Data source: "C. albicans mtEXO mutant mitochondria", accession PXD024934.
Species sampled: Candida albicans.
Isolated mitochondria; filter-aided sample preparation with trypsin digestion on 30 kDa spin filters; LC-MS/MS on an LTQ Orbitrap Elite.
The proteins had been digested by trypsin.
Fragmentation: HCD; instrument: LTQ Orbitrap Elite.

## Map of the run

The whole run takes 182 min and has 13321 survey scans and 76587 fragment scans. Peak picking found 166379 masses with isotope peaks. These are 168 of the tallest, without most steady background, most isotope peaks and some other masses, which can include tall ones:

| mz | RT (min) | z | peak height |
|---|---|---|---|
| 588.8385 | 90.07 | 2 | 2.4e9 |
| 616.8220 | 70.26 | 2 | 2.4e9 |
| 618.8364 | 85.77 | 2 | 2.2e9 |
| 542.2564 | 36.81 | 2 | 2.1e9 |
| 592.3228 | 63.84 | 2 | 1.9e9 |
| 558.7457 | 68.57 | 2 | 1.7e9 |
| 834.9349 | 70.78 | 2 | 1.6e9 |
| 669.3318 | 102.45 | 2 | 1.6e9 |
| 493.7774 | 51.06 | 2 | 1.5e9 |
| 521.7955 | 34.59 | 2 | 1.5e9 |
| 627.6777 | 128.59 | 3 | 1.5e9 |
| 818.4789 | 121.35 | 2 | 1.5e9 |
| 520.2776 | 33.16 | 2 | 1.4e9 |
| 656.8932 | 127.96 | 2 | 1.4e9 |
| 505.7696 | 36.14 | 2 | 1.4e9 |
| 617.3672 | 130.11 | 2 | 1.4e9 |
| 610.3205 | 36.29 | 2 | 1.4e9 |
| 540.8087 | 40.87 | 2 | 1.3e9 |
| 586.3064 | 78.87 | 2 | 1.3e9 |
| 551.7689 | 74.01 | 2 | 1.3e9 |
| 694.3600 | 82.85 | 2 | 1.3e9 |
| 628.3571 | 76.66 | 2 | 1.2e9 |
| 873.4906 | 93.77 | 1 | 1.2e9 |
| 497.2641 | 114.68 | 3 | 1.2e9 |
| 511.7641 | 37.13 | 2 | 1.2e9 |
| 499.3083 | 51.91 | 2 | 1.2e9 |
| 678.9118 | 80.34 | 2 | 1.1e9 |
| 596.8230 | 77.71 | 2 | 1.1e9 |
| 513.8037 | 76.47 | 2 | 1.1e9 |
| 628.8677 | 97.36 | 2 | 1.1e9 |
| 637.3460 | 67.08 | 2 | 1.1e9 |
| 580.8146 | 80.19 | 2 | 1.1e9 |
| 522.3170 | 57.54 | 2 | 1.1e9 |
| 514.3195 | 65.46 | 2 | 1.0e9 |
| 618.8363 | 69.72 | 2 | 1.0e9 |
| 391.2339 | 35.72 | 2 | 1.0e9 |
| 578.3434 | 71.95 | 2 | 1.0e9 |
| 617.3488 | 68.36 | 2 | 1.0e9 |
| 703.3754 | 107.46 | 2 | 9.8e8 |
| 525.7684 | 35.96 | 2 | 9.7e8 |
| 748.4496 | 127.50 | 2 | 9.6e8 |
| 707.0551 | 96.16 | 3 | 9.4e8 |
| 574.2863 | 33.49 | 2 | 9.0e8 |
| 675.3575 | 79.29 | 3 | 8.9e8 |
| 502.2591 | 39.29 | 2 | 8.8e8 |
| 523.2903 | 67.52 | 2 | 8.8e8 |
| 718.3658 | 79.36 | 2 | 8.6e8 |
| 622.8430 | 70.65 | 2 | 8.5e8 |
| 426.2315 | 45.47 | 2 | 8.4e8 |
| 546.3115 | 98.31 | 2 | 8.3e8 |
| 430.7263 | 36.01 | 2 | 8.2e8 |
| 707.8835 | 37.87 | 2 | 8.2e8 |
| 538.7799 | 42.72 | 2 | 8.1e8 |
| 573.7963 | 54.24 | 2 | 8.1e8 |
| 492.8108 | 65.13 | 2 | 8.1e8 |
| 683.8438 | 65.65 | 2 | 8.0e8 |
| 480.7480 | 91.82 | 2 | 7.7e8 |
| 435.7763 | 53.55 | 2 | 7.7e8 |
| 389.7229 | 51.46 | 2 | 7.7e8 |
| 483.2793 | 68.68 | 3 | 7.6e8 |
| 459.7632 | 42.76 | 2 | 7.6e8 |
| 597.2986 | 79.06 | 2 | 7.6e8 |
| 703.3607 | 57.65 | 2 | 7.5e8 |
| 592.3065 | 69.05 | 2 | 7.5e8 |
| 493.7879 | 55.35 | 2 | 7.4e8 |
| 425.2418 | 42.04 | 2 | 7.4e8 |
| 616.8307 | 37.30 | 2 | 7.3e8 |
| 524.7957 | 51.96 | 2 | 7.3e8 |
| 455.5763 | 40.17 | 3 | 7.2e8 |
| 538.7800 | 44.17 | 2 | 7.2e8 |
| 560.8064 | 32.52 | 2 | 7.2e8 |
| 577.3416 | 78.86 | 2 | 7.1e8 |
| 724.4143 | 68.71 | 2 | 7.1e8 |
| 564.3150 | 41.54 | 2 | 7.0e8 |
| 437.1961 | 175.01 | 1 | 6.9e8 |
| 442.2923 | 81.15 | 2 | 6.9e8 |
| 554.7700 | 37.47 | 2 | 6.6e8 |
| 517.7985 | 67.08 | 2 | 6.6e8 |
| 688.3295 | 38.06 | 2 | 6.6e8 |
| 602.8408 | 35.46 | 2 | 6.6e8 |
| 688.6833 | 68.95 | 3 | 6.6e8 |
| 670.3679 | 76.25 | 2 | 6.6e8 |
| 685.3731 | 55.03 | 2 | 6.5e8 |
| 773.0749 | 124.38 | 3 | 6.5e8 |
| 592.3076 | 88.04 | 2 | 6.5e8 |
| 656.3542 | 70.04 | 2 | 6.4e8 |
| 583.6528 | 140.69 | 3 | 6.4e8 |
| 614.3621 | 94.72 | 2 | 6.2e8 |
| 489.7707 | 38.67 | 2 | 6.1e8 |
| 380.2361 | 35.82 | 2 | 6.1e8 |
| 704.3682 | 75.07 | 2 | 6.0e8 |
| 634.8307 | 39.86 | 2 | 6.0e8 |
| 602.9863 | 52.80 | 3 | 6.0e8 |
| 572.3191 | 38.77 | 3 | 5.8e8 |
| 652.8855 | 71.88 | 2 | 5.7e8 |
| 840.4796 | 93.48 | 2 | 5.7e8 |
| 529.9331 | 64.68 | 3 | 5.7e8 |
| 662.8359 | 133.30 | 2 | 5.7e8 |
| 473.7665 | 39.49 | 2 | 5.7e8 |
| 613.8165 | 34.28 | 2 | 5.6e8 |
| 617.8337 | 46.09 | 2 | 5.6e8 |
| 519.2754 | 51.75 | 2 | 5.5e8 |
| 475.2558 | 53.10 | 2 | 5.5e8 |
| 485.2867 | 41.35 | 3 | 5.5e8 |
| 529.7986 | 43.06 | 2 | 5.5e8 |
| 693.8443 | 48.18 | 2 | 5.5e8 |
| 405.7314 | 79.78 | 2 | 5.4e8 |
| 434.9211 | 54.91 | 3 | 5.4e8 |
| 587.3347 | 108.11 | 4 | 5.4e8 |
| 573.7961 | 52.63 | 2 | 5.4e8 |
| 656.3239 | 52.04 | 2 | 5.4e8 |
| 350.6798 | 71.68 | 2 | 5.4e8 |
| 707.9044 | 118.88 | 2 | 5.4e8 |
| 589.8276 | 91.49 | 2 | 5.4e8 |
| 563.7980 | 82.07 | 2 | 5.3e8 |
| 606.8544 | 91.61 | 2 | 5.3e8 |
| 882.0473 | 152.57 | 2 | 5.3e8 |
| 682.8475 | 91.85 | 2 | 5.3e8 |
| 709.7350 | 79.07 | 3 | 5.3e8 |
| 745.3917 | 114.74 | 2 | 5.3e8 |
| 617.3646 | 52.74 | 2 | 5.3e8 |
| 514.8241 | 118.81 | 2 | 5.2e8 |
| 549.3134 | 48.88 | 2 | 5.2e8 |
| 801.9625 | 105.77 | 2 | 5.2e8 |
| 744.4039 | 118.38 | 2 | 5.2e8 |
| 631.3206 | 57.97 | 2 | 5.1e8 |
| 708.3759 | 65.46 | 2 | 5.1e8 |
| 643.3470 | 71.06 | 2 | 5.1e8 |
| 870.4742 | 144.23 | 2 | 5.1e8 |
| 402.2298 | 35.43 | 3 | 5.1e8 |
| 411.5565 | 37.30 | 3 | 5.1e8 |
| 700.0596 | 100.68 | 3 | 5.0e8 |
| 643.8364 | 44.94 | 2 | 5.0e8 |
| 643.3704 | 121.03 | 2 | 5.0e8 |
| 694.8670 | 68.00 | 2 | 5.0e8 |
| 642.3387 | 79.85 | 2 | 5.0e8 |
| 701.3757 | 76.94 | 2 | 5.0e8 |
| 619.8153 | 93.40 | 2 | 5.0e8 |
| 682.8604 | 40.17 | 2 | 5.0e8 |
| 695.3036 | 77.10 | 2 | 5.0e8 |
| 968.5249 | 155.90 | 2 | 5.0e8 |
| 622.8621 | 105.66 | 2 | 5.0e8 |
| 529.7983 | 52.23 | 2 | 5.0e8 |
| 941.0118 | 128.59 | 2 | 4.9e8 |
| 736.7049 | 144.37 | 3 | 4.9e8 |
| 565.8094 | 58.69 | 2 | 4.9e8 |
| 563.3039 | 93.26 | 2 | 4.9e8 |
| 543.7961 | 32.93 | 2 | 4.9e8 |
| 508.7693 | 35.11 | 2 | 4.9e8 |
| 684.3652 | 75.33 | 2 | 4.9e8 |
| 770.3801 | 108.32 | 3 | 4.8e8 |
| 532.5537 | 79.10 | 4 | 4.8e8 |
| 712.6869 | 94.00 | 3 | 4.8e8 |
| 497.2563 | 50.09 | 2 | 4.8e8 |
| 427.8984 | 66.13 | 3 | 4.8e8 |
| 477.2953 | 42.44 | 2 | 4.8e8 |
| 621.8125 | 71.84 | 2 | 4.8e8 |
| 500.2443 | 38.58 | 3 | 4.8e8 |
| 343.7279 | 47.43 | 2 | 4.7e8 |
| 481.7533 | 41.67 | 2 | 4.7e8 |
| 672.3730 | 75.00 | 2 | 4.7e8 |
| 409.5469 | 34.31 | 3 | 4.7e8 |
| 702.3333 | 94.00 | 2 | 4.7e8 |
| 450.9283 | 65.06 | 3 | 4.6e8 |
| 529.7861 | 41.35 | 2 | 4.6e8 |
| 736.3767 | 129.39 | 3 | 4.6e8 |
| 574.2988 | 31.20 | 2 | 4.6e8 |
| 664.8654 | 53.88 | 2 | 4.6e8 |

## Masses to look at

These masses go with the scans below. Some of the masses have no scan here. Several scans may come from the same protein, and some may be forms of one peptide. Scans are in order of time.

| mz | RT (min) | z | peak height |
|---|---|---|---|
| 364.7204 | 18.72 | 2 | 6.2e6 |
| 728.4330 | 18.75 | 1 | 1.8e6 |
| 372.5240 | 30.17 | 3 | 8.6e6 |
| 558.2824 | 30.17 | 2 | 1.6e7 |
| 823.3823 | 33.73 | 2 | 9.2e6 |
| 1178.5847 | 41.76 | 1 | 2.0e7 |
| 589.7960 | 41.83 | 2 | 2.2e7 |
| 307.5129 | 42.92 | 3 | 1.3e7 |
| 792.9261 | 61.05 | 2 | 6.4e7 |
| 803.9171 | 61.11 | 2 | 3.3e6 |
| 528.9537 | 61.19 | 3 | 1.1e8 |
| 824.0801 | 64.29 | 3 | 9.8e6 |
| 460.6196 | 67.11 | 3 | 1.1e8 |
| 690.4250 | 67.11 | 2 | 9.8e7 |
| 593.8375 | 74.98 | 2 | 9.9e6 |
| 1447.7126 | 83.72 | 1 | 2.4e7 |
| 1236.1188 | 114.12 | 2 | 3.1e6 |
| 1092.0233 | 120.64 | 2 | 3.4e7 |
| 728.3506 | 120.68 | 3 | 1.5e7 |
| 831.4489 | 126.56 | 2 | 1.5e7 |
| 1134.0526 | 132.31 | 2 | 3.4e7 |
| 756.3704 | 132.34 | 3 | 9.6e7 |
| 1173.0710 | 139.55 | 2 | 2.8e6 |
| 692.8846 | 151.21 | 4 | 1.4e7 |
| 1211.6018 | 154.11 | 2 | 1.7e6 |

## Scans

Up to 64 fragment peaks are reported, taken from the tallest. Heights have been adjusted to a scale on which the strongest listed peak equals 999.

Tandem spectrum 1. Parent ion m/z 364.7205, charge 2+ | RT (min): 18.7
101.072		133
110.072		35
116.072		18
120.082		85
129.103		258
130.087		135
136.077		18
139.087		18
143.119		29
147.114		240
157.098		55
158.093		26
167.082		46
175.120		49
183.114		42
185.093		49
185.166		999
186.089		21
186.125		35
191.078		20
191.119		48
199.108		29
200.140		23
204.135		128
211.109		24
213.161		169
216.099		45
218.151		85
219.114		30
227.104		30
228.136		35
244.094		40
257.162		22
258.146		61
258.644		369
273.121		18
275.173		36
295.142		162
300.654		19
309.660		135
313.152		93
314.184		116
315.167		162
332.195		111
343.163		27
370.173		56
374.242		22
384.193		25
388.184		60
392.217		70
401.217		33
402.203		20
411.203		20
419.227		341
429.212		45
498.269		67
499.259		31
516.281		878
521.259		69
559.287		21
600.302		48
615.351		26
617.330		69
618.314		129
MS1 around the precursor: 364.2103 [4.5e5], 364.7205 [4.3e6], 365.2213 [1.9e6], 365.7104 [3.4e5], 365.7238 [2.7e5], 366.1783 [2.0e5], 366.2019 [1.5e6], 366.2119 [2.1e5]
Possible identities:
* IVPSQGK	0.99
Labelled peaks: 101.072 [immonium Q] | 129.103 [y(1)-H2O] | 130.087 [y(1)-NH3] | 147.114 [y(1)] | 157.098 [PS-CO internal] | 158.093 [QG-CO internal] | 167.082 [PS-H2O internal] | 185.093 [PS internal] | 185.166 [a(2)] | 186.089 [QG internal] | 186.125 [y(2)-H2O] | 204.135 [y(2)] | 213.161 [b(2)] | 216.099 [SQ internal] | 258.644 [y(5)++] | 273.121 [SQG internal] | 295.142 [PSQ-H2O internal] | 313.152 [PSQ internal] | 314.184 [y(3)-H2O] | 315.167 [y(3)-NH3] | 332.195 [y(3)] | 370.173 [PSQG internal] | 401.217 [y(4)-H2O] | 402.203 [y(4)-NH3] | 419.227 [y(4)] | 498.269 [y(5)-H2O] | 499.259 [y(5)-NH3] | 516.281 [y(5)] | 615.351 [y(6)]

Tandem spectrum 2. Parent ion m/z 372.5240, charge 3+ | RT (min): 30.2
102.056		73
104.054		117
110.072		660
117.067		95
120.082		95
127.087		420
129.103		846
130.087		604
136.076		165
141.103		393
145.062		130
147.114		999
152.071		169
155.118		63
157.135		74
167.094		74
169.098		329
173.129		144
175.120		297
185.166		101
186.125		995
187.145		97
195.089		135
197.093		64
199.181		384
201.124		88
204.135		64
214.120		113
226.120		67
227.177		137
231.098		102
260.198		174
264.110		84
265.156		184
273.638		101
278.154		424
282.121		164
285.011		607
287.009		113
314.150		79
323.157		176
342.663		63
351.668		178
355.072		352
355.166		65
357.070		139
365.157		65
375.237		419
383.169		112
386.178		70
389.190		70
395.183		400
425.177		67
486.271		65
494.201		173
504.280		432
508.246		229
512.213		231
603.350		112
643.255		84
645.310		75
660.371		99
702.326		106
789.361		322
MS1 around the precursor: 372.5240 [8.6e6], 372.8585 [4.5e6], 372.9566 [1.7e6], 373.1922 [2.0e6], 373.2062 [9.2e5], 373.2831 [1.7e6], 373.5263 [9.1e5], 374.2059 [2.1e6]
Possible identities:
* NVISGHTEMK	0.99
Labelled peaks: 102.056 [immonium E] | 104.054 [immonium M] | 110.072 [immonium H] | 117.067 [SG-CO internal] | 129.103 [y(1)-H2O] | 130.087 [y(1)-NH3] | 145.062 [SG internal] | 147.114 [y(1)] | 167.094 [GH-CO internal] | 173.129 [IS-CO internal] | 186.125 [a(2)] | 195.089 [GH internal] | 197.093 [b(2)-NH3] | 201.124 [IS internal] | 214.120 [b(2)] | 231.098 [TE internal] | 264.110 [SGH-H2O internal] | 278.154 [y(2)] | 282.121 [SGH internal] | 314.150 [y(5)-H2O++] | 323.157 [y(5)++] | 342.663 [y(6)-H2O++] | 351.668 [y(6)++] | 383.169 [SGHT internal] | 386.178 [y(7)-H2O++] | 389.190 [y(3)-H2O] | 395.183 [y(7)++] | 425.177 [GHTE internal] | 508.246 [y(4)] | 645.310 [y(5)] | 702.326 [y(6)] | 789.361 [y(7)]

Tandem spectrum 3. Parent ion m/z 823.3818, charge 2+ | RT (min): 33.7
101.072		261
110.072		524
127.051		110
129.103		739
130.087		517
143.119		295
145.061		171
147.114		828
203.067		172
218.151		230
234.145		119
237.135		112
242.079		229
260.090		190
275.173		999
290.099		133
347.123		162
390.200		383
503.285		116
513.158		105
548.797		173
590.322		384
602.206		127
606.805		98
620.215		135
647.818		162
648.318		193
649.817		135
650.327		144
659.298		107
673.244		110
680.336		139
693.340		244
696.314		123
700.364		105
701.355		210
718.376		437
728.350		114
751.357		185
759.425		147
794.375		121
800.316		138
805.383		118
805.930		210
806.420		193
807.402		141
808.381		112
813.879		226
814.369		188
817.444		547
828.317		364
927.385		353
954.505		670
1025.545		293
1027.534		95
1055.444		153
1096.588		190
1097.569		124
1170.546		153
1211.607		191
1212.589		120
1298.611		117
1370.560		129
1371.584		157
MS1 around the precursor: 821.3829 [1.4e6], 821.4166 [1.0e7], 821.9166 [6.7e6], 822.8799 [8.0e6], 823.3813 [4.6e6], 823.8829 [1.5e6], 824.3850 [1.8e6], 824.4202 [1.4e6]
Possible identities:
* GSDSSDAAHVQSLDGAK selected as M+1	0.99
Labelled peaks: 101.072 [immonium Q] | 110.072 [immonium H] | 127.051 [b(2)-H2O] | 129.103 [y(1)-H2O] | 130.087 [y(1)-NH3] | 145.061 [b(2)] | 147.114 [y(1)] | 203.067 [SD internal] | 218.151 [y(2)] | 237.135 [HV internal] | 242.079 [b(3)-H2O] | 260.090 [b(3)] | 275.173 [y(3)] | 290.099 [SDS internal] | 347.123 [b(4)] | 390.200 [y(4)] | 503.285 [y(5)] | 548.797 [y(11)++] | 590.322 [y(6)] | 602.206 [b(7)-H2O] | 620.215 [b(7)] | 673.244 [b(8)-H2O] | 693.340 [y(14)++] | 700.364 [y(7)-H2O] | 701.355 [y(7)-NH3] | 718.376 [y(7)] | 794.375 [y(16)++] | 800.316 [a(9)] | 813.879 [p-H2O++] | 814.369 [p-NH3++] | 817.444 [y(8)] | 828.317 [b(9)] | 927.385 [b(10)] | 954.505 [y(9)] | 1025.545 [y(10)] | 1055.444 [b(11)] | 1096.588 [y(11)] | 1211.607 [y(12)]

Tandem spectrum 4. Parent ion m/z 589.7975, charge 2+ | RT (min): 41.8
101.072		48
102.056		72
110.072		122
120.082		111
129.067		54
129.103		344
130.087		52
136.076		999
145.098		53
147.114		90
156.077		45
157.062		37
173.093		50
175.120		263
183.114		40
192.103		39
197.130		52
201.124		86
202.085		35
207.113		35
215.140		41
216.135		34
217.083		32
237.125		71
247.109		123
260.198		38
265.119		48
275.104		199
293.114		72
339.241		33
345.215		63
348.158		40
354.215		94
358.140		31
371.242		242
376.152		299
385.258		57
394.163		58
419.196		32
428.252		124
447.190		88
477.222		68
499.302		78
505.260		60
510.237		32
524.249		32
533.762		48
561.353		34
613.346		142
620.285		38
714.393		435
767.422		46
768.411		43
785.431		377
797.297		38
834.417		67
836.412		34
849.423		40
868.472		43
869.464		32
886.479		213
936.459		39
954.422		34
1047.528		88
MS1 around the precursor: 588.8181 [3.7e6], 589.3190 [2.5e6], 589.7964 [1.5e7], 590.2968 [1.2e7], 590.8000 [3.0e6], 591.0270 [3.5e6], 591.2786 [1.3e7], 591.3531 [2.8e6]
Possible identities:
* [Acetyl]-SYTATNQPVR	0.99
Labelled peaks: 101.072 [immonium Q] | 102.056 [a(1)] | 136.076 [immonium Y] | 145.098 [TA-CO internal] | 173.093 [TA internal] | 175.120 [y(1)] | 197.130 [PV internal] | 265.119 [a(2)] | 275.104 [b(2)-H2O] | 293.114 [b(2)] | 354.215 [y(3)-NH3] | 371.242 [y(3)] | 376.152 [b(3)-H2O] | 394.163 [b(3)] | 447.190 [b(4)-H2O] | 499.302 [y(4)] | 613.346 [y(5)] | 714.393 [y(6)] | 767.422 [y(7)-H2O] | 768.411 [y(7)-NH3] | 785.431 [y(7)] | 868.472 [y(8)-H2O] | 886.479 [y(8)]

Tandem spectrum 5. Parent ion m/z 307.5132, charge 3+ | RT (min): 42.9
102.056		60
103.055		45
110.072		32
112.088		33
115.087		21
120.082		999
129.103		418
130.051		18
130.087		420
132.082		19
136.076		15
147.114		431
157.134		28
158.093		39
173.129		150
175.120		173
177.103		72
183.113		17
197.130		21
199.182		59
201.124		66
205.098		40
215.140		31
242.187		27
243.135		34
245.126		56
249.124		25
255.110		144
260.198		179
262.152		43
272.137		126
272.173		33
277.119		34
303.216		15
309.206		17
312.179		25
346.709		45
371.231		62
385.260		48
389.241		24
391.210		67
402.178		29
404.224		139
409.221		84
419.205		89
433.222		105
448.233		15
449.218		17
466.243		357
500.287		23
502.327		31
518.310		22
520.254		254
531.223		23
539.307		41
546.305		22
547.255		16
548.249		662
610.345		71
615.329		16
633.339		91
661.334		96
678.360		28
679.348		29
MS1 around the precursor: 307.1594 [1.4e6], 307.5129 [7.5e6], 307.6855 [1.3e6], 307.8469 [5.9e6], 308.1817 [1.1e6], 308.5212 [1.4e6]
Possible identities:
* LDRFEIK	0.99
Labelled peaks: 102.056 [immonium E] | 112.088 [immonium R-NH3] | 120.082 [immonium F] | 129.103 [y(1)-H2O] | 130.087 [y(1)-NH3] | 147.114 [y(1)] | 201.124 [a(2)] | 242.187 [y(2)-H2O] | 260.198 [y(2)] | 346.709 [y(5)++] | 371.231 [y(3)-H2O] | 389.241 [y(3)] | 404.224 [y(6)++] | 419.205 [DRF internal] | 433.222 [RFE internal] | 546.305 [RFEI internal] | 548.249 [DRFE internal] | 633.339 [a(5)] | 661.334 [b(5)]

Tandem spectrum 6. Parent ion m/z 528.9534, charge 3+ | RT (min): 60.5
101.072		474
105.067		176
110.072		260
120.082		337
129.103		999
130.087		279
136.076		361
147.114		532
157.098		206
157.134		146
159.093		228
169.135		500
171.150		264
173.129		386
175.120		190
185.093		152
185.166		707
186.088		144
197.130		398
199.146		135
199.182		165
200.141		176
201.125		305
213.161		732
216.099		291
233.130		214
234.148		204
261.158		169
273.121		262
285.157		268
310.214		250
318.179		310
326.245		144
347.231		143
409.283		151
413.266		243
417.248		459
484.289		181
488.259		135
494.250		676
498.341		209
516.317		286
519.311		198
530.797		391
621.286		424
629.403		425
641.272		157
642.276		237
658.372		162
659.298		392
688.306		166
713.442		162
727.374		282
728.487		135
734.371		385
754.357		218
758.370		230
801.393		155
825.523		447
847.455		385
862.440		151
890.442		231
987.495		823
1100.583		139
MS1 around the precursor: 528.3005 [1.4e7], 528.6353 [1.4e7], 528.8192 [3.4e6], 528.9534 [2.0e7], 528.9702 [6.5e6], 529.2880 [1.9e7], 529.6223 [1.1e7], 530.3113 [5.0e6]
Possible identities:
* LSQGVLPYNEHLSK	0.99
Labelled peaks: 101.072 [immonium Q] | 110.072 [immonium H] | 129.103 [y(1)-H2O] | 130.087 [y(1)-NH3] | 136.076 [immonium Y] | 147.114 [y(1)] | 173.129 [a(2)] | 201.125 [b(2)] | 234.148 [y(2)] | 273.121 [SQG internal] | 285.157 [QGV internal] | 310.214 [VLP internal] | 347.231 [y(3)] | 484.289 [y(4)] | 494.250 [y(8)++] | 641.272 [PYNEH internal] | 727.374 [y(6)] | 754.357 [PYNEHL internal] | 890.442 [y(7)] | 987.495 [y(8)] | 1100.583 [y(9)]
Looks chimeric with: VKDSDNVPVLVVGNK (3+), giving 261.158 [y(2)] | 318.179 [y(3)] | 417.248 [y(4)] | 516.317 [y(5)] | 629.403 [y(6)] | 758.370 [b(7)] | 825.523 [y(8)]

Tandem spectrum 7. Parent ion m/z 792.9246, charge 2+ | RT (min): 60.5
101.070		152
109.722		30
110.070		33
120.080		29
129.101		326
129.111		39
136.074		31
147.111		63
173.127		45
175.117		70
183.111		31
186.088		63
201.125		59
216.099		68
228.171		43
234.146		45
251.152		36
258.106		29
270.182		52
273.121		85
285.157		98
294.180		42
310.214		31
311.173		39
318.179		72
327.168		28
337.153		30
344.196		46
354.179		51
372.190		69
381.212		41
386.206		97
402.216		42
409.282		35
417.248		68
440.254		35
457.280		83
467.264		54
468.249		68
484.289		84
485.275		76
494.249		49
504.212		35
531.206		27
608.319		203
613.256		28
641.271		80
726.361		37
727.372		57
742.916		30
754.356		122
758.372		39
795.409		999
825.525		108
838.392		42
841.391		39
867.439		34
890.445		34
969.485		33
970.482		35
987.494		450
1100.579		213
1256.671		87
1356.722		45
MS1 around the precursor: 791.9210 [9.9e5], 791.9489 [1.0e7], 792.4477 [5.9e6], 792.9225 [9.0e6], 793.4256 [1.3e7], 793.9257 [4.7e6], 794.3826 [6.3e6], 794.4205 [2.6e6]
Same neutral mass as scan 6, at another charge and at about the same time. Shared peaks include scan 6's y(1), y(2), y(4), y(6), y(7), y(8), y(8)++ and y(9).
Possible identities:
* LSQGVLPYNEHLSK	0.99
Labelled peaks: 101.070 [immonium Q] | 110.070 [immonium H] | 136.074 [immonium Y] | 147.111 [y(1)] | 173.127 [a(2)] | 183.111 [b(2)-H2O] | 201.125 [b(2)] | 234.146 [y(2)] | 270.182 [GVL internal] | 273.121 [SQG internal] | 285.157 [QGV internal] | 310.214 [VLP internal] | 311.173 [b(3)-H2O] | 372.190 [SQGV internal] | 386.206 [b(4)] | 457.280 [a(5)] | 467.264 [b(5)-H2O] | 468.249 [b(5)-NH3] | 484.289 [y(4)] | 485.275 [b(5)] | 494.249 [y(8)++] | 504.212 [PYNE internal] | 641.271 [PYNEH internal] | 727.372 [y(6)] | 754.356 [PYNEHL internal] | 890.445 [y(7)] | 969.485 [y(8)-H2O] | 970.482 [y(8)-H2O M+1] | 987.494 [y(8)] | 1100.579 [y(9)] | 1256.671 [y(11)]
Looks chimeric with: VKDSDNVPVLVVGNK (2+), giving 228.171 [b(2)] | 318.179 [y(3)] | 417.248 [y(4)] | 758.372 [b(7)] | 825.525 [y(8)]

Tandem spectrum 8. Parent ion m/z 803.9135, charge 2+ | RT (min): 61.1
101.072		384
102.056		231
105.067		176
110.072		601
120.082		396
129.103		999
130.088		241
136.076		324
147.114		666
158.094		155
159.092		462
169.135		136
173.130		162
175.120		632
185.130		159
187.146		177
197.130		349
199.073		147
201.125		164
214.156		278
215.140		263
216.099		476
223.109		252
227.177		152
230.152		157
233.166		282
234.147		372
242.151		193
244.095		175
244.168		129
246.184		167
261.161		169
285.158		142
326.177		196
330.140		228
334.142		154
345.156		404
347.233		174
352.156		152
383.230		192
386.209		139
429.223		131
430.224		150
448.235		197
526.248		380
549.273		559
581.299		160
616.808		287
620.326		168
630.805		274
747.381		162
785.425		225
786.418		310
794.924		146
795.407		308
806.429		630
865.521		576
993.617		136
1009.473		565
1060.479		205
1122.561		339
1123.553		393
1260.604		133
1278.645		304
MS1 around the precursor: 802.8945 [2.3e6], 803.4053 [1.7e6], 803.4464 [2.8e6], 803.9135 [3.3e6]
Against scan 6, the neutral mass is about 21.97 Da heavier. The peaks in common include scan 6's b(2), y(1), y(2) and y(3). Shifted by that mass: that scan's y(8) to 1009.473, y(9) to 1122.561.
Possible identities:
* LSQGVLPYNEHLSK + a sodium ion in place of a proton (+21.982 Da) (site open)	0.90
Labelled peaks: 101.072 [immonium Q] | 110.072 [immonium H] | 129.103 [y(1)-H2O] | 130.088 [y(1)-NH3] | 136.076 [immonium Y] | 147.114 [y(1)] | 173.130 [a(2)] | 201.125 [b(2)] | 234.147 [y(2)] | 285.158 [QGV internal] | 347.233 [y(3)] | 386.209 [b(4)] | 630.805 [b(11)++] | 747.381 [y(13)++] | 794.924 [p-H2O++] | 795.407 [p-NH3++] | 1009.473 [y(8)] | 1122.561 [y(9)] | 1123.553 [b(10)] | 1260.604 [b(11)] | 1278.645 [y(11)]

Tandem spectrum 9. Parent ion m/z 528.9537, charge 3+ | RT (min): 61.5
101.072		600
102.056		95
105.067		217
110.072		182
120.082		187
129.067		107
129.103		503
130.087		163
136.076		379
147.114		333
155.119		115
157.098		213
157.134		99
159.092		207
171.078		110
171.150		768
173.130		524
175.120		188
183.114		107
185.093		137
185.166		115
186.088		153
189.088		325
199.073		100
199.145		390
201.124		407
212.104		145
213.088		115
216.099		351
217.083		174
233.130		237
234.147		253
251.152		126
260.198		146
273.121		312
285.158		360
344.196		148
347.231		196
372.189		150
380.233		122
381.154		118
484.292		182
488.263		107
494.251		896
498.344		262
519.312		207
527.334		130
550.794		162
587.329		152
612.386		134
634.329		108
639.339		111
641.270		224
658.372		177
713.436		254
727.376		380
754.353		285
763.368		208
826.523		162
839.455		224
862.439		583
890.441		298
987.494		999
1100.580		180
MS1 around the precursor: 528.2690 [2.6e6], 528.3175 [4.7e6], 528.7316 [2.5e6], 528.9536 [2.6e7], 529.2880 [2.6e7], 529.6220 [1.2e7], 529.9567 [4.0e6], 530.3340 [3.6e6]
The same precursor as scan 6. The peaks in common include scan 6's y(2), y(3), y(4), y(6), y(7), y(8), y(8)++ and y(9).
Possible identities:
* LSQGVLPYNEHLSK	0.99
Labelled peaks: 101.072 [immonium Q] | 102.056 [immonium E] | 110.072 [immonium H] | 129.103 [y(1)-H2O] | 130.087 [y(1)-NH3] | 136.076 [immonium Y] | 147.114 [y(1)] | 173.130 [a(2)] | 183.114 [b(2)-H2O] | 201.124 [b(2)] | 234.147 [y(2)] | 273.121 [SQG internal] | 285.158 [QGV internal] | 347.231 [y(3)] | 372.189 [SQGV internal] | 381.154 [NEH internal] | 484.292 [y(4)] | 494.251 [y(8)++] | 550.794 [y(9)++] | 641.270 [PYNEH internal] | 727.376 [y(6)] | 754.353 [PYNEHL internal] | 890.441 [y(7)] | 987.494 [y(8)] | 1100.580 [y(9)]

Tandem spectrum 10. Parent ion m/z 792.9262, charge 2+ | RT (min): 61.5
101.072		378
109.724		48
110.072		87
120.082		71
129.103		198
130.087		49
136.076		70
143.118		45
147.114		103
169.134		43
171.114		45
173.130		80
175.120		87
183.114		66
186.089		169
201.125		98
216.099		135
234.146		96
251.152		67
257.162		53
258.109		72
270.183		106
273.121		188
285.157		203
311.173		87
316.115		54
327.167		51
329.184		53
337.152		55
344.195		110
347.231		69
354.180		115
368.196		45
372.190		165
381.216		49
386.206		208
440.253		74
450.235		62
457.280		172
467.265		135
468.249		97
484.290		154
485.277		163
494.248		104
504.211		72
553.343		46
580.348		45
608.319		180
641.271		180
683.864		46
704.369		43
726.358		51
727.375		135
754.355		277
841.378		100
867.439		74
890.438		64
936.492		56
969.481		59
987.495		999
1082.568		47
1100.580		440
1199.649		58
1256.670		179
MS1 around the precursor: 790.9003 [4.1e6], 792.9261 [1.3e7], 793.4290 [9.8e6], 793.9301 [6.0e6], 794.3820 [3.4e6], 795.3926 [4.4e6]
The same neutral mass as scan 6, in a different charge state. Recurring here: that scan's y(2), y(3), y(4), y(6), y(7), y(8), y(8)++ and y(9).
Possible identities:
* LSQGVLPYNEHLSK	0.99
Labelled peaks: 101.072 [immonium Q] | 110.072 [immonium H] | 129.103 [y(1)-H2O] | 130.087 [y(1)-NH3] | 136.076 [immonium Y] | 147.114 [y(1)] | 173.130 [a(2)] | 183.114 [b(2)-H2O] | 186.089 [QG internal] | 201.125 [b(2)] | 216.099 [SQ internal] | 234.146 [y(2)] | 251.152 [HL internal] | 270.183 [GVL internal] | 273.121 [SQG internal] | 285.157 [QGV internal] | 311.173 [b(3)-H2O] | 329.184 [b(3)] | 347.231 [y(3)] | 368.196 [b(4)-H2O] | 372.190 [SQGV internal] | 386.206 [b(4)] | 457.280 [a(5)] | 467.265 [b(5)-H2O] | 468.249 [b(5)-NH3] | 484.290 [y(4)] | 485.277 [b(5)] | 494.248 [y(8)++] | 504.211 [PYNE internal] | 580.348 [b(6)-H2O] | 641.271 [PYNEH internal] | 683.864 [y(12)-H2O++] | 727.375 [y(6)] | 754.355 [PYNEHL internal] | 890.438 [y(7)] | 969.481 [y(8)-H2O] | 987.495 [y(8)] | 1082.568 [y(9)-H2O] | 1100.580 [y(9)] | 1199.649 [y(10)] | 1256.670 [y(11)]

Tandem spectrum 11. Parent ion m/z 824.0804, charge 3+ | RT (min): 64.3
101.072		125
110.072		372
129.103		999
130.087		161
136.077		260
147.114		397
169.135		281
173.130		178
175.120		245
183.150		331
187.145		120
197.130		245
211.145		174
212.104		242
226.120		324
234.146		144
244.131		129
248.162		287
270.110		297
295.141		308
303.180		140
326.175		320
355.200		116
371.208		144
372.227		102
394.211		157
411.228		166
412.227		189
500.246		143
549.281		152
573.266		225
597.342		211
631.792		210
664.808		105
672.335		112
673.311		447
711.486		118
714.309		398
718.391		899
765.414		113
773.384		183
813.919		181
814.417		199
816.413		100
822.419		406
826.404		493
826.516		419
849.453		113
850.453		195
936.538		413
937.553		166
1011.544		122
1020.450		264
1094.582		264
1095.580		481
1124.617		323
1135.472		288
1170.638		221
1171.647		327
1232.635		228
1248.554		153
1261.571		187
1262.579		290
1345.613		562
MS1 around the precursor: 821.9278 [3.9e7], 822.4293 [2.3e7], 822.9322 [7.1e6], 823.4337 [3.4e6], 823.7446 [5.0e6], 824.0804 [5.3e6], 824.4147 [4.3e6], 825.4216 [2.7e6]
Possible identities:
* KKDPQPVMSLPLDSC[Carbamidomethyl]TVSDHSK selected as M+1	0.99
Labelled peaks: 101.072 [immonium Q] | 110.072 [immonium H] | 129.103 [b(2)++] | 130.087 [y(1)-NH3] | 147.114 [y(1)] | 234.146 [y(2)] | 326.175 [PLD internal] | 355.200 [b(3)-NH3] | 371.208 [y(3)] | 372.227 [b(3)] | 573.266 [y(5)] | 597.342 [b(5)] | 672.335 [y(6)] | 673.311 [y(12)++] | 773.384 [y(7)] | 1011.544 [b(9)] | 1020.450 [y(9)] | 1124.617 [b(10)] | 1135.472 [y(10)] | 1248.554 [y(11)] | 1345.613 [y(12)]

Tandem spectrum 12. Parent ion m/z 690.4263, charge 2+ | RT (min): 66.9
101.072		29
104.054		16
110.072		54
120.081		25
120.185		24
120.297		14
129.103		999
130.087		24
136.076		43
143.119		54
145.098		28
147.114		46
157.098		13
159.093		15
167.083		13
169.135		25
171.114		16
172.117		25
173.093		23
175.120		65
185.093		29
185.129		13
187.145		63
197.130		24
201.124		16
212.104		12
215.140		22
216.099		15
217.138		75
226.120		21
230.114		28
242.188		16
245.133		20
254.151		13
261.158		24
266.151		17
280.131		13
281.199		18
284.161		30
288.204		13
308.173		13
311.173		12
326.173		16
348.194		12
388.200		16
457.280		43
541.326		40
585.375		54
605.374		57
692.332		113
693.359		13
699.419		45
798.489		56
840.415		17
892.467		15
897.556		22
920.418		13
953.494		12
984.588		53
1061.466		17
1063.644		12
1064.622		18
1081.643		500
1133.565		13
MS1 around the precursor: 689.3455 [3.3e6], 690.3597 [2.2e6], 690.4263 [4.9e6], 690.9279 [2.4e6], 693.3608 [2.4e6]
Possible identities:
* GLKPSVVNPVTLR	0.99
Labelled peaks: 143.119 [a(2)] | 171.114 [b(2)] | 175.120 [y(1)] | 266.151 [PSV-H2O internal] | 281.199 [b(3)-H2O] | 284.161 [PSV internal] | 288.204 [y(2)] | 311.173 [VNP internal] | 541.326 [y(10)++] | 585.375 [y(5)] | 605.374 [y(11)++] | 699.419 [y(6)] | 798.489 [y(7)] | 897.556 [y(8)] | 984.588 [y(9)] | 1064.622 [y(10)-NH3] | 1081.643 [y(10)]

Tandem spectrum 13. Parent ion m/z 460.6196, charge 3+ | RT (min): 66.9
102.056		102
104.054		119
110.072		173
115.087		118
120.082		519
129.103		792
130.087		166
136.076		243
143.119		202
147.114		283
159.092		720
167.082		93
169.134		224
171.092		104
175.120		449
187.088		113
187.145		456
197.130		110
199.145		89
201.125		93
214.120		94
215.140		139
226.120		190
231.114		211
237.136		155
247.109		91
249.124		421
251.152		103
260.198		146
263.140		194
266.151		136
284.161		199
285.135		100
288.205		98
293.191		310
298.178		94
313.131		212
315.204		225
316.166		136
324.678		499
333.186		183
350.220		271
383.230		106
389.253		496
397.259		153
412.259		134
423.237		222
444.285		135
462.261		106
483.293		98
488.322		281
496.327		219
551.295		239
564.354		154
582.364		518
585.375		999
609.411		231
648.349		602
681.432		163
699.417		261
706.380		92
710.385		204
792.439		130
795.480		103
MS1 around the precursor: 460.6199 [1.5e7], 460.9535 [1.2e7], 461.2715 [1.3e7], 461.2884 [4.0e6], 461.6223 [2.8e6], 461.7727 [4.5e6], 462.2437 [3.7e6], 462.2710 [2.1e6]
The same neutral mass as scan 12, at another charge and at about the same time. The peaks in common include scan 12's y(1), y(2), y(5) and y(6).
Possible identities:
* GLKPSVVNPVTLR	0.99
Labelled peaks: 143.119 [a(2)] | 175.120 [y(1)] | 266.151 [PSV-H2O internal] | 284.161 [PSV internal] | 288.205 [y(2)] | 293.191 [y(5)++] | 298.178 [PVT internal] | 383.230 [PSVV internal] | 389.253 [y(3)] | 412.259 [KPSV internal] | 483.293 [b(5)] | 488.322 [y(4)] | 564.354 [b(6)-H2O] | 582.364 [b(6)] | 585.375 [y(5)] | 681.432 [b(7)] | 699.417 [y(6)] | 795.480 [b(8)]

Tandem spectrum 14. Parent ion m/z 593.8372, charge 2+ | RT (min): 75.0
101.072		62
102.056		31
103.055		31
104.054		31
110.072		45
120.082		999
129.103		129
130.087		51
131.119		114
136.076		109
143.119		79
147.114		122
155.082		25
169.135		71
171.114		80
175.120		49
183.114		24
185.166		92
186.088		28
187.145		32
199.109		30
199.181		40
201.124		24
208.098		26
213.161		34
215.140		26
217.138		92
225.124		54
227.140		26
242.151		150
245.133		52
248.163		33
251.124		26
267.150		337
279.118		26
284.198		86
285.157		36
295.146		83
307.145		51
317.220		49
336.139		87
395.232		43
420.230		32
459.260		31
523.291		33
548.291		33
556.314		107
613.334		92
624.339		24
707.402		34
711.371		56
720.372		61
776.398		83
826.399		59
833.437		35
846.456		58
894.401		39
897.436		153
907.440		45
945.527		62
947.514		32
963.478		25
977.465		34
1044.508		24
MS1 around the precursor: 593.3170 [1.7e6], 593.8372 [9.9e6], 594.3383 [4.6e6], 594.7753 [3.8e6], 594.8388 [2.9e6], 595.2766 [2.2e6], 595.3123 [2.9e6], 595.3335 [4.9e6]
Possible identities:
* LQVGQIQLC[Carbamidomethyl]K	0.90
Labelled peaks: 101.072 [immonium Q] | 129.103 [y(1)-H2O] | 130.087 [y(1)-NH3] | 147.114 [y(1)] | 225.124 [b(2)-NH3] | 242.151 [b(2)] | 307.145 [y(2)] | 420.230 [y(3)] | 548.291 [y(4)] | 846.456 [y(7)] | 945.527 [y(8)]

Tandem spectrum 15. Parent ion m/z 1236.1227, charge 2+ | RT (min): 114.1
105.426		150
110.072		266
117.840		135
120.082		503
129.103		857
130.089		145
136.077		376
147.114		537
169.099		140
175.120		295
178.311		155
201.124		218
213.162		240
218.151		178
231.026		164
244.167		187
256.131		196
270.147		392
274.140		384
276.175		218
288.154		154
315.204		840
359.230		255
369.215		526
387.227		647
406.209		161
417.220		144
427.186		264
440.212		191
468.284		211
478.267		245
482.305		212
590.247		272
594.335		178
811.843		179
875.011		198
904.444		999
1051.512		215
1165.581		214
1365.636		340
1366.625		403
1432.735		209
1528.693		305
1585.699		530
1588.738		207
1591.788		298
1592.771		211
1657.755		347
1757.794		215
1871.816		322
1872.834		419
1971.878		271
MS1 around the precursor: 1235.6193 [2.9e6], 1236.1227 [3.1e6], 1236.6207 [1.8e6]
Possible identities:
* ISSVLVN[Deamidated]TAGYAENFPAEEYPAK	0.65
* ISSVLVNTAGYAENFPAEEYPAK selected as M+1	0.25
Labelled peaks (top candidate): 120.082 [immonium F] | 129.103 [y(1)-H2O] | 130.089 [y(1)-NH3] | 136.077 [immonium Y] | 147.114 [y(1)] | 169.099 [PA internal] | 201.124 [b(2)] | 213.162 [VL internal] | 218.151 [y(2)] | 256.131 [SSV-H2O internal] | 270.147 [b(3)-H2O] | 274.140 [SSV internal] | 288.154 [b(3)] | 315.204 [y(3)] | 359.230 [a(4)] | 369.215 [b(4)-H2O] | 387.227 [b(4)] | 427.186 [PAEE internal] | 478.267 [y(4)] | 482.305 [b(5)-H2O] | 590.247 [PAEEY internal] | 904.444 [y(8)] | 1051.512 [y(9)] | 1365.636 [y(12)] | 1528.693 [y(13)] | 1757.794 [y(16)] | 1872.834 [y(17)] | 1971.878 [y(18)]

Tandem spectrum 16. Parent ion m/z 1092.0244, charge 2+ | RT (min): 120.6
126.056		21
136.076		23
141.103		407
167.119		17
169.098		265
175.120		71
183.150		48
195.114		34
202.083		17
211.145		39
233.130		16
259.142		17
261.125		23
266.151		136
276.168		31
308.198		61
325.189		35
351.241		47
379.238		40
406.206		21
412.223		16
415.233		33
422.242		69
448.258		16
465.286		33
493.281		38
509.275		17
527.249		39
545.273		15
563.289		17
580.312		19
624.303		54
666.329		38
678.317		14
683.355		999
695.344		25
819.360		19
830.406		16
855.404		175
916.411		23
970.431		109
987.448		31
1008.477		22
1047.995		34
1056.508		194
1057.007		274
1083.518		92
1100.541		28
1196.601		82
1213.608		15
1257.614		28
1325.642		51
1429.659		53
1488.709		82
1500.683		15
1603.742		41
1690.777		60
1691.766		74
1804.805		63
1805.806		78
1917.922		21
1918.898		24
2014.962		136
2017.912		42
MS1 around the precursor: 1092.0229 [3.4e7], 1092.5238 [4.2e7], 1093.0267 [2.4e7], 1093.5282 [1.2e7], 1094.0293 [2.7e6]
Possible identities:
* APPLNSDYELIDGDPYFTR	0.99
Labelled peaks: 136.076 [immonium Y] | 141.103 [a(2)] | 167.119 [PP-CO internal] | 169.098 [b(2)] | 175.120 [y(1)] | 183.150 [PL-CO internal] | 195.114 [PP internal] | 202.083 [NS internal] | 211.145 [PL internal] | 233.130 [PY-CO internal] | 259.142 [y(2)-NH3] | 261.125 [PY internal] | 266.151 [b(3)] | 276.168 [y(2)] | 308.198 [PPL internal] | 325.189 [PLN internal] | 351.241 [a(4)] | 379.238 [b(4)] | 406.206 [y(3)-NH3] | 412.223 [PLNS internal] | 422.242 [PPLN internal] | 465.286 [a(5)] | 493.281 [b(5)] | 509.275 [PPLNS internal] | 527.249 [PLNSD internal] | 563.289 [b(6)-NH3] | 580.312 [b(6)] | 624.303 [PPLNSD internal] | 666.329 [y(5)-NH3] | 678.317 [b(7)-NH3] | 683.355 [y(5)] | 695.344 [b(7)] | 855.404 [y(7)] | 970.431 [y(8)] | 987.448 [b(9)] | 1047.995 [y(18)-NH3++] | 1056.508 [y(18)++] | 1057.007 [y(18)++ M+1] | 1083.518 [y(9)] | 1100.541 [b(10)] | 1196.601 [y(10)] | 1213.608 [b(11)] | 1325.642 [y(11)] | 1488.709 [y(12)] | 1500.683 [b(14)] | 1603.742 [y(13)] | 1690.777 [y(14)] | 1691.766 [y(14) M+1] | 1804.805 [y(15)] | 1805.806 [y(15) M+1] | 1917.922 [y(16)] | 2014.962 [y(17)]

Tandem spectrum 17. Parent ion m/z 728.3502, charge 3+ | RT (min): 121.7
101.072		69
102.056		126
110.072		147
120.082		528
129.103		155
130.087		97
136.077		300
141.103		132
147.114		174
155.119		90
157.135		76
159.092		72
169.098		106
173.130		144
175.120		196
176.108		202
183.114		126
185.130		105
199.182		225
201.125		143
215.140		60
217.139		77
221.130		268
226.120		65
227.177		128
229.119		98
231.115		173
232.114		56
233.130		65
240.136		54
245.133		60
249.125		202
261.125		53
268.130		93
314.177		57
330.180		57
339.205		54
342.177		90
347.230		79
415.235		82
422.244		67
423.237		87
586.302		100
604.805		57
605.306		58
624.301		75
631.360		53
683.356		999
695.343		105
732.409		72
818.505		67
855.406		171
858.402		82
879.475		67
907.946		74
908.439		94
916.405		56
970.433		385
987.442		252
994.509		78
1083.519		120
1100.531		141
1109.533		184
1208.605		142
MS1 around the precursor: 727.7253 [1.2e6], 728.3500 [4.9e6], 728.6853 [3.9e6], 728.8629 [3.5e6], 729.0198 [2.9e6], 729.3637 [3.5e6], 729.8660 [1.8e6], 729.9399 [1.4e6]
The same neutral mass as scan 16, in a different charge state. Recurring here: scan 16's b(7), b(9), b(10), y(1), y(5), y(7), y(8) and y(9).
Possible identities:
* APPLNSDYELIDGDPYFTR	0.99
Labelled peaks: 102.056 [immonium E] | 120.082 [immonium F] | 136.077 [immonium Y] | 141.103 [a(2)] | 169.098 [b(2)] | 175.120 [y(1)] | 199.182 [LI-CO internal] | 201.125 [ID-CO internal] | 227.177 [LI internal] | 229.119 [ID internal] | 233.130 [PY-CO internal] | 261.125 [PY internal] | 342.177 [y(5)++] | 422.244 [PPLN internal] | 423.237 [y(3)] | 586.302 [y(4)] | 624.301 [PPLNSD internal] | 683.356 [y(5)] | 695.343 [b(7)] | 855.406 [y(7)] | 858.402 [b(8)] | 970.433 [y(8)] | 987.442 [b(9)] | 1083.519 [y(9)] | 1100.531 [b(10)]
Looks chimeric with: FTVDDFTHFSLK (2+), giving 147.114 [y(1)] | 249.125 [b(2)] | 347.230 [y(3)] | 631.360 [y(5)] | 732.409 [y(6)] | 879.475 [y(7)] | 994.509 [y(8)] | 1109.533 [y(9)] | 1208.605 [y(10)]

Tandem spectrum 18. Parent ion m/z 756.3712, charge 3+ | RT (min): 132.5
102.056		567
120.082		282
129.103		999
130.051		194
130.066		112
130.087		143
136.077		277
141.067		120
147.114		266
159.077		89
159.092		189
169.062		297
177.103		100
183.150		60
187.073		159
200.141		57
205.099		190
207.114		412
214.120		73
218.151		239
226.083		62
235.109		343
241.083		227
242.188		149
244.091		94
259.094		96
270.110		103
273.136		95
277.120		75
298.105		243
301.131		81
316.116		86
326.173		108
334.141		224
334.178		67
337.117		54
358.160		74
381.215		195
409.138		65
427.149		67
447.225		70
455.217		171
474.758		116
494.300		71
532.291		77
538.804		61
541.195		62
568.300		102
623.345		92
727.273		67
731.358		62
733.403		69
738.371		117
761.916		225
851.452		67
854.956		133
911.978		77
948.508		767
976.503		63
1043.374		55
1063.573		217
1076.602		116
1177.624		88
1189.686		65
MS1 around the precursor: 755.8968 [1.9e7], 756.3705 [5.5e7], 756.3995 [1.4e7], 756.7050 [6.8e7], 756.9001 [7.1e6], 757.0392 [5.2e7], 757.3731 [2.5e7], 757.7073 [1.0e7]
Possible identities:
* EGEENWGFELKPLDEIYAK	0.99
Labelled peaks: 102.056 [a(1)] | 120.082 [immonium F] | 129.103 [y(1)-H2O] | 130.087 [y(1)-NH3] | 136.077 [immonium Y] | 147.114 [y(1)] | 159.077 [a(2)] | 159.092 [immonium W] | 169.062 [b(2)-H2O] | 177.103 [GF-CO internal] | 187.073 [b(2)] | 200.141 [y(2)-H2O] | 205.099 [GF internal] | 207.114 [YA-CO internal] | 218.151 [y(2)] | 235.109 [YA internal] | 241.083 [EE-H2O internal] | 242.188 [LK internal] | 259.094 [EE internal] | 273.136 [NW-CO internal] | 277.120 [FE internal] | 298.105 [b(3)-H2O] | 301.131 [NW internal] | 316.116 [b(3)] | 326.173 [PLD internal] | 334.141 [GFE internal] | 358.160 [LDE internal] | 381.215 [y(3)] | 427.149 [b(4)-H2O] | 447.225 [GFEL internal] | 455.217 [PLDE internal] | 474.758 [y(8)++] | 494.300 [y(4)] | 538.804 [y(9)++] | 541.195 [b(5)-H2O] | 568.300 [PLDEI internal] | 623.345 [y(5)] | 727.273 [b(6)-H2O] | 733.403 [y(12)++] | 738.371 [y(6)] | 761.916 [y(13)++] | 851.452 [y(7)] | 854.956 [y(14)++] | 911.978 [y(15)++] | 948.508 [y(8)] | 976.503 [y(16)++] | 1076.602 [y(9)] | 1189.686 [y(10)]

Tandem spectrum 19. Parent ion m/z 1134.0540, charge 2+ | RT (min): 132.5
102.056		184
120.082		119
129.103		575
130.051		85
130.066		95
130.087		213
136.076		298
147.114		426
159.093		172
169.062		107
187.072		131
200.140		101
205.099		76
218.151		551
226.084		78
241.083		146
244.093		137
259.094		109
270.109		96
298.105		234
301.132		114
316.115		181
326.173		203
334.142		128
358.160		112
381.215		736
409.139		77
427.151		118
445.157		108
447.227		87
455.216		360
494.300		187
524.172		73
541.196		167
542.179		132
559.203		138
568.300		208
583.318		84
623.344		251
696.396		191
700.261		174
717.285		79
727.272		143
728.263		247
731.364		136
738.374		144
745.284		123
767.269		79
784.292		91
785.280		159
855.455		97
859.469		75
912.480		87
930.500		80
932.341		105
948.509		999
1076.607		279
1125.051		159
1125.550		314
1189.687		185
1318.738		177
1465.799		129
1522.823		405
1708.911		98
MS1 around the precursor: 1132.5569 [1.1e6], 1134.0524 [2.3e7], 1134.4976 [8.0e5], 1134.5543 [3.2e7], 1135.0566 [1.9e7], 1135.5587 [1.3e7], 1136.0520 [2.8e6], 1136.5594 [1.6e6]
The same neutral mass as scan 18, at another charge and at about the same time. Shared peaks include that scan's y(2), y(3), y(4), y(5), y(6), y(8), y(9) and y(10).
Possible identities:
* EGEENWGFELKPLDEIYAK	0.99
Labelled peaks: 102.056 [a(1)] | 120.082 [immonium F] | 129.103 [y(1)-H2O] | 130.087 [y(1)-NH3] | 136.076 [immonium Y] | 147.114 [y(1)] | 159.093 [immonium W] | 169.062 [b(2)-H2O] | 187.072 [b(2)] | 200.140 [y(2)-H2O] | 205.099 [GF internal] | 218.151 [y(2)] | 226.084 [EN-H2O internal] | 241.083 [EE-H2O internal] | 244.093 [EN internal] | 259.094 [EE internal] | 298.105 [b(3)-H2O] | 301.132 [NW internal] | 316.115 [b(3)] | 326.173 [PLD internal] | 334.142 [GFE internal] | 358.160 [LDE internal] | 381.215 [y(3)] | 427.151 [b(4)-H2O] | 445.157 [b(4)] | 447.227 [GFEL internal] | 455.216 [PLDE internal] | 494.300 [y(4)] | 541.196 [b(5)-H2O] | 542.179 [b(5)-NH3] | 559.203 [b(5)] | 568.300 [PLDEI internal] | 623.344 [y(5)] | 717.285 [a(6)] | 727.272 [b(6)-H2O] | 728.263 [b(6)-NH3] | 731.364 [PLDEIY internal] | 738.374 [y(6)] | 745.284 [b(6)] | 784.292 [b(7)-H2O] | 785.280 [b(7)-NH3] | 930.500 [y(8)-H2O] | 932.341 [b(8)-NH3] | 948.509 [y(8)] | 1076.607 [y(9)] | 1125.051 [p-H2O++] | 1125.550 [p-NH3++] | 1189.687 [y(10)] | 1318.738 [y(11)] | 1465.799 [y(12)] | 1522.823 [y(13)] | 1708.911 [y(14)]

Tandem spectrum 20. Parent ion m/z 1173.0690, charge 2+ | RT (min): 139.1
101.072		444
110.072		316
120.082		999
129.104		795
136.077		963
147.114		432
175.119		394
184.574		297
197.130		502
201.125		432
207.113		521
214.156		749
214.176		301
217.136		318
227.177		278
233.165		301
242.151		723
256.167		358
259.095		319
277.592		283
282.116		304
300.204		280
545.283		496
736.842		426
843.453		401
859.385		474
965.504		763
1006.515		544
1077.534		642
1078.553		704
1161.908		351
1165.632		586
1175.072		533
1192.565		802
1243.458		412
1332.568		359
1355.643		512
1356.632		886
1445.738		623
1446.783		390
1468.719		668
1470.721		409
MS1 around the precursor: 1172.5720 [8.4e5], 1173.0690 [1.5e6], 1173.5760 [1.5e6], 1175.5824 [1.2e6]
Possible identities:
* QLVEENYLYDAYANLQNAGR selected as M+1	0.85
* QLVEEN[Deamidated]YLYDAYANLQNAGR	0.05
Labelled peaks (top candidate): 101.072 [a(1)] | 136.077 [immonium Y] | 175.119 [y(1)] | 214.156 [a(2)] | 242.151 [b(2)] | 545.283 [y(5)] | 843.453 [y(8)] | 859.385 [b(7)-NH3] | 1006.515 [y(9)] | 1077.534 [y(10)] | 1192.565 [y(11)] | 1355.643 [y(12)] | 1468.719 [y(13)]

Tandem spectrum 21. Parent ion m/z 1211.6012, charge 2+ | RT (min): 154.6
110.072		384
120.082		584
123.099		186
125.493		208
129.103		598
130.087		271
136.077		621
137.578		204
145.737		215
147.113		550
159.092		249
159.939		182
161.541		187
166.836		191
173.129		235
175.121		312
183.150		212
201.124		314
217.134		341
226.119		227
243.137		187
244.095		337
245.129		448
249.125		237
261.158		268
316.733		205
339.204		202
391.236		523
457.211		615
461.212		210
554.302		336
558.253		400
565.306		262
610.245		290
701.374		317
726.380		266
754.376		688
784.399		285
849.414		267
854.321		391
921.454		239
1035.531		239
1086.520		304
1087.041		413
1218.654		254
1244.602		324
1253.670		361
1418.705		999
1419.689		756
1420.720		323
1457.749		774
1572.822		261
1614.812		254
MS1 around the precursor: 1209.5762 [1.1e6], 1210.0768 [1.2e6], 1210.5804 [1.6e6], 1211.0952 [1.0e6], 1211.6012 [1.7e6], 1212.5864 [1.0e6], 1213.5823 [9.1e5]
Possible identities: no peptide assigned

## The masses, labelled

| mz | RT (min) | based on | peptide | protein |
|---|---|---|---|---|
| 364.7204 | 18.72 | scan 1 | IVPSQGK | NUO1 |
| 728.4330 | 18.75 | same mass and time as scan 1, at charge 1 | IVPSQGK | NUO1 |
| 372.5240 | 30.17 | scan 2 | NVISGHTEMK | ARD |
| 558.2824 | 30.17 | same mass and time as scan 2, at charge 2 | NVISGHTEMK | ARD |
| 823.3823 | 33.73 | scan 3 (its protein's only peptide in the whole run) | GSDSSDAAHVQSLDGAK selected as M+1 | tRNA-binding domain-containing protein (A0A1D8PS57) (rests on one peptide) |
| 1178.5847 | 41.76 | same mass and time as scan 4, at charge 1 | [Acetyl]-SYTATNQPVR | NUO1 |
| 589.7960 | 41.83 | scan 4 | [Acetyl]-SYTATNQPVR | NUO1 |
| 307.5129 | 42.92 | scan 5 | LDRFEIK | NUO1 |
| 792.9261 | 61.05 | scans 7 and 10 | LSQGVLPYNEHLSK | NUO1 |
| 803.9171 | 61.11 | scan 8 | LSQGVLPYNEHLSK with a sodium ion in place of a proton (+21.982 Da) (unlocalised) | NUO1 |
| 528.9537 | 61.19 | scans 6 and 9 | LSQGVLPYNEHLSK | NUO1 |
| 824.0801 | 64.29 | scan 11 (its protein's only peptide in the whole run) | KKDPQPVMSLPLDSC[Carbamidomethyl]TVSDHSK selected as M+1 | SLM2 (rests on one peptide) |
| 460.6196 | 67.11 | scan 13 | GLKPSVVNPVTLR | NUO1 |
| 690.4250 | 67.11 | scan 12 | GLKPSVVNPVTLR | NUO1 |
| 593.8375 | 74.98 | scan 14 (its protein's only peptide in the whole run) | LQVGQIQLC[Carbamidomethyl]K | tRNA-binding domain-containing protein (A0A1D8PS57) (rests on one peptide) |
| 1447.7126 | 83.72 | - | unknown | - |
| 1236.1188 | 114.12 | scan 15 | ISSVLVN[Deamidated]TAGYAENFPAEEYPAK (uncertain) | ARD |
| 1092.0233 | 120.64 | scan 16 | APPLNSDYELIDGDPYFTR | NUO1 |
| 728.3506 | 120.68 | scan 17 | APPLNSDYELIDGDPYFTR | NUO1 |
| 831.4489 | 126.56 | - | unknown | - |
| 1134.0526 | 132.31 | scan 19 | EGEENWGFELKPLDEIYAK | NUO1 |
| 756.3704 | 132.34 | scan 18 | EGEENWGFELKPLDEIYAK | NUO1 |
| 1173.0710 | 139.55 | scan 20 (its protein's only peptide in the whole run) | QLVEENYLYDAYANLQNAGR selected as M+1 | SLM2 (rests on one peptide) |
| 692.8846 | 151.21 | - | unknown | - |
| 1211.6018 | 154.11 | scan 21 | unknown | - |

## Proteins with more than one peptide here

- Scans 1, 4, 5, 6, 7, 8, 9, 10, 12, 13, 16, 17, 18 and 19: 7 peptides of Nuo1p (NUO1, A0A1D8PU10). These scans cover residues 2-30, 60-79, 113-119, 122-135 and 181-199 of its 204 residues.
- Scans 2 and 15: 2 peptides of D-arabinitol 2-dehydrogenase [ribulose-forming] (ARD, A0A1D8PPB1). These scans cover residues 109-131 and 224-233 of its 281 residues.
- Scans 3 and 14: 2 peptides of tRNA-binding domain-containing protein (CAALFM_CR02100CA, A0A1D8PS57). These scans cover residues 19-28 and 164-180 of its 182 residues.
- Scans 11 and 20: 2 peptides of Phosphatidylinositol 4,5-bisphosphate-binding protein (SLM2, A0A1D8PPT0). These scans cover residues 196-215 and 348-369 of its 798 residues.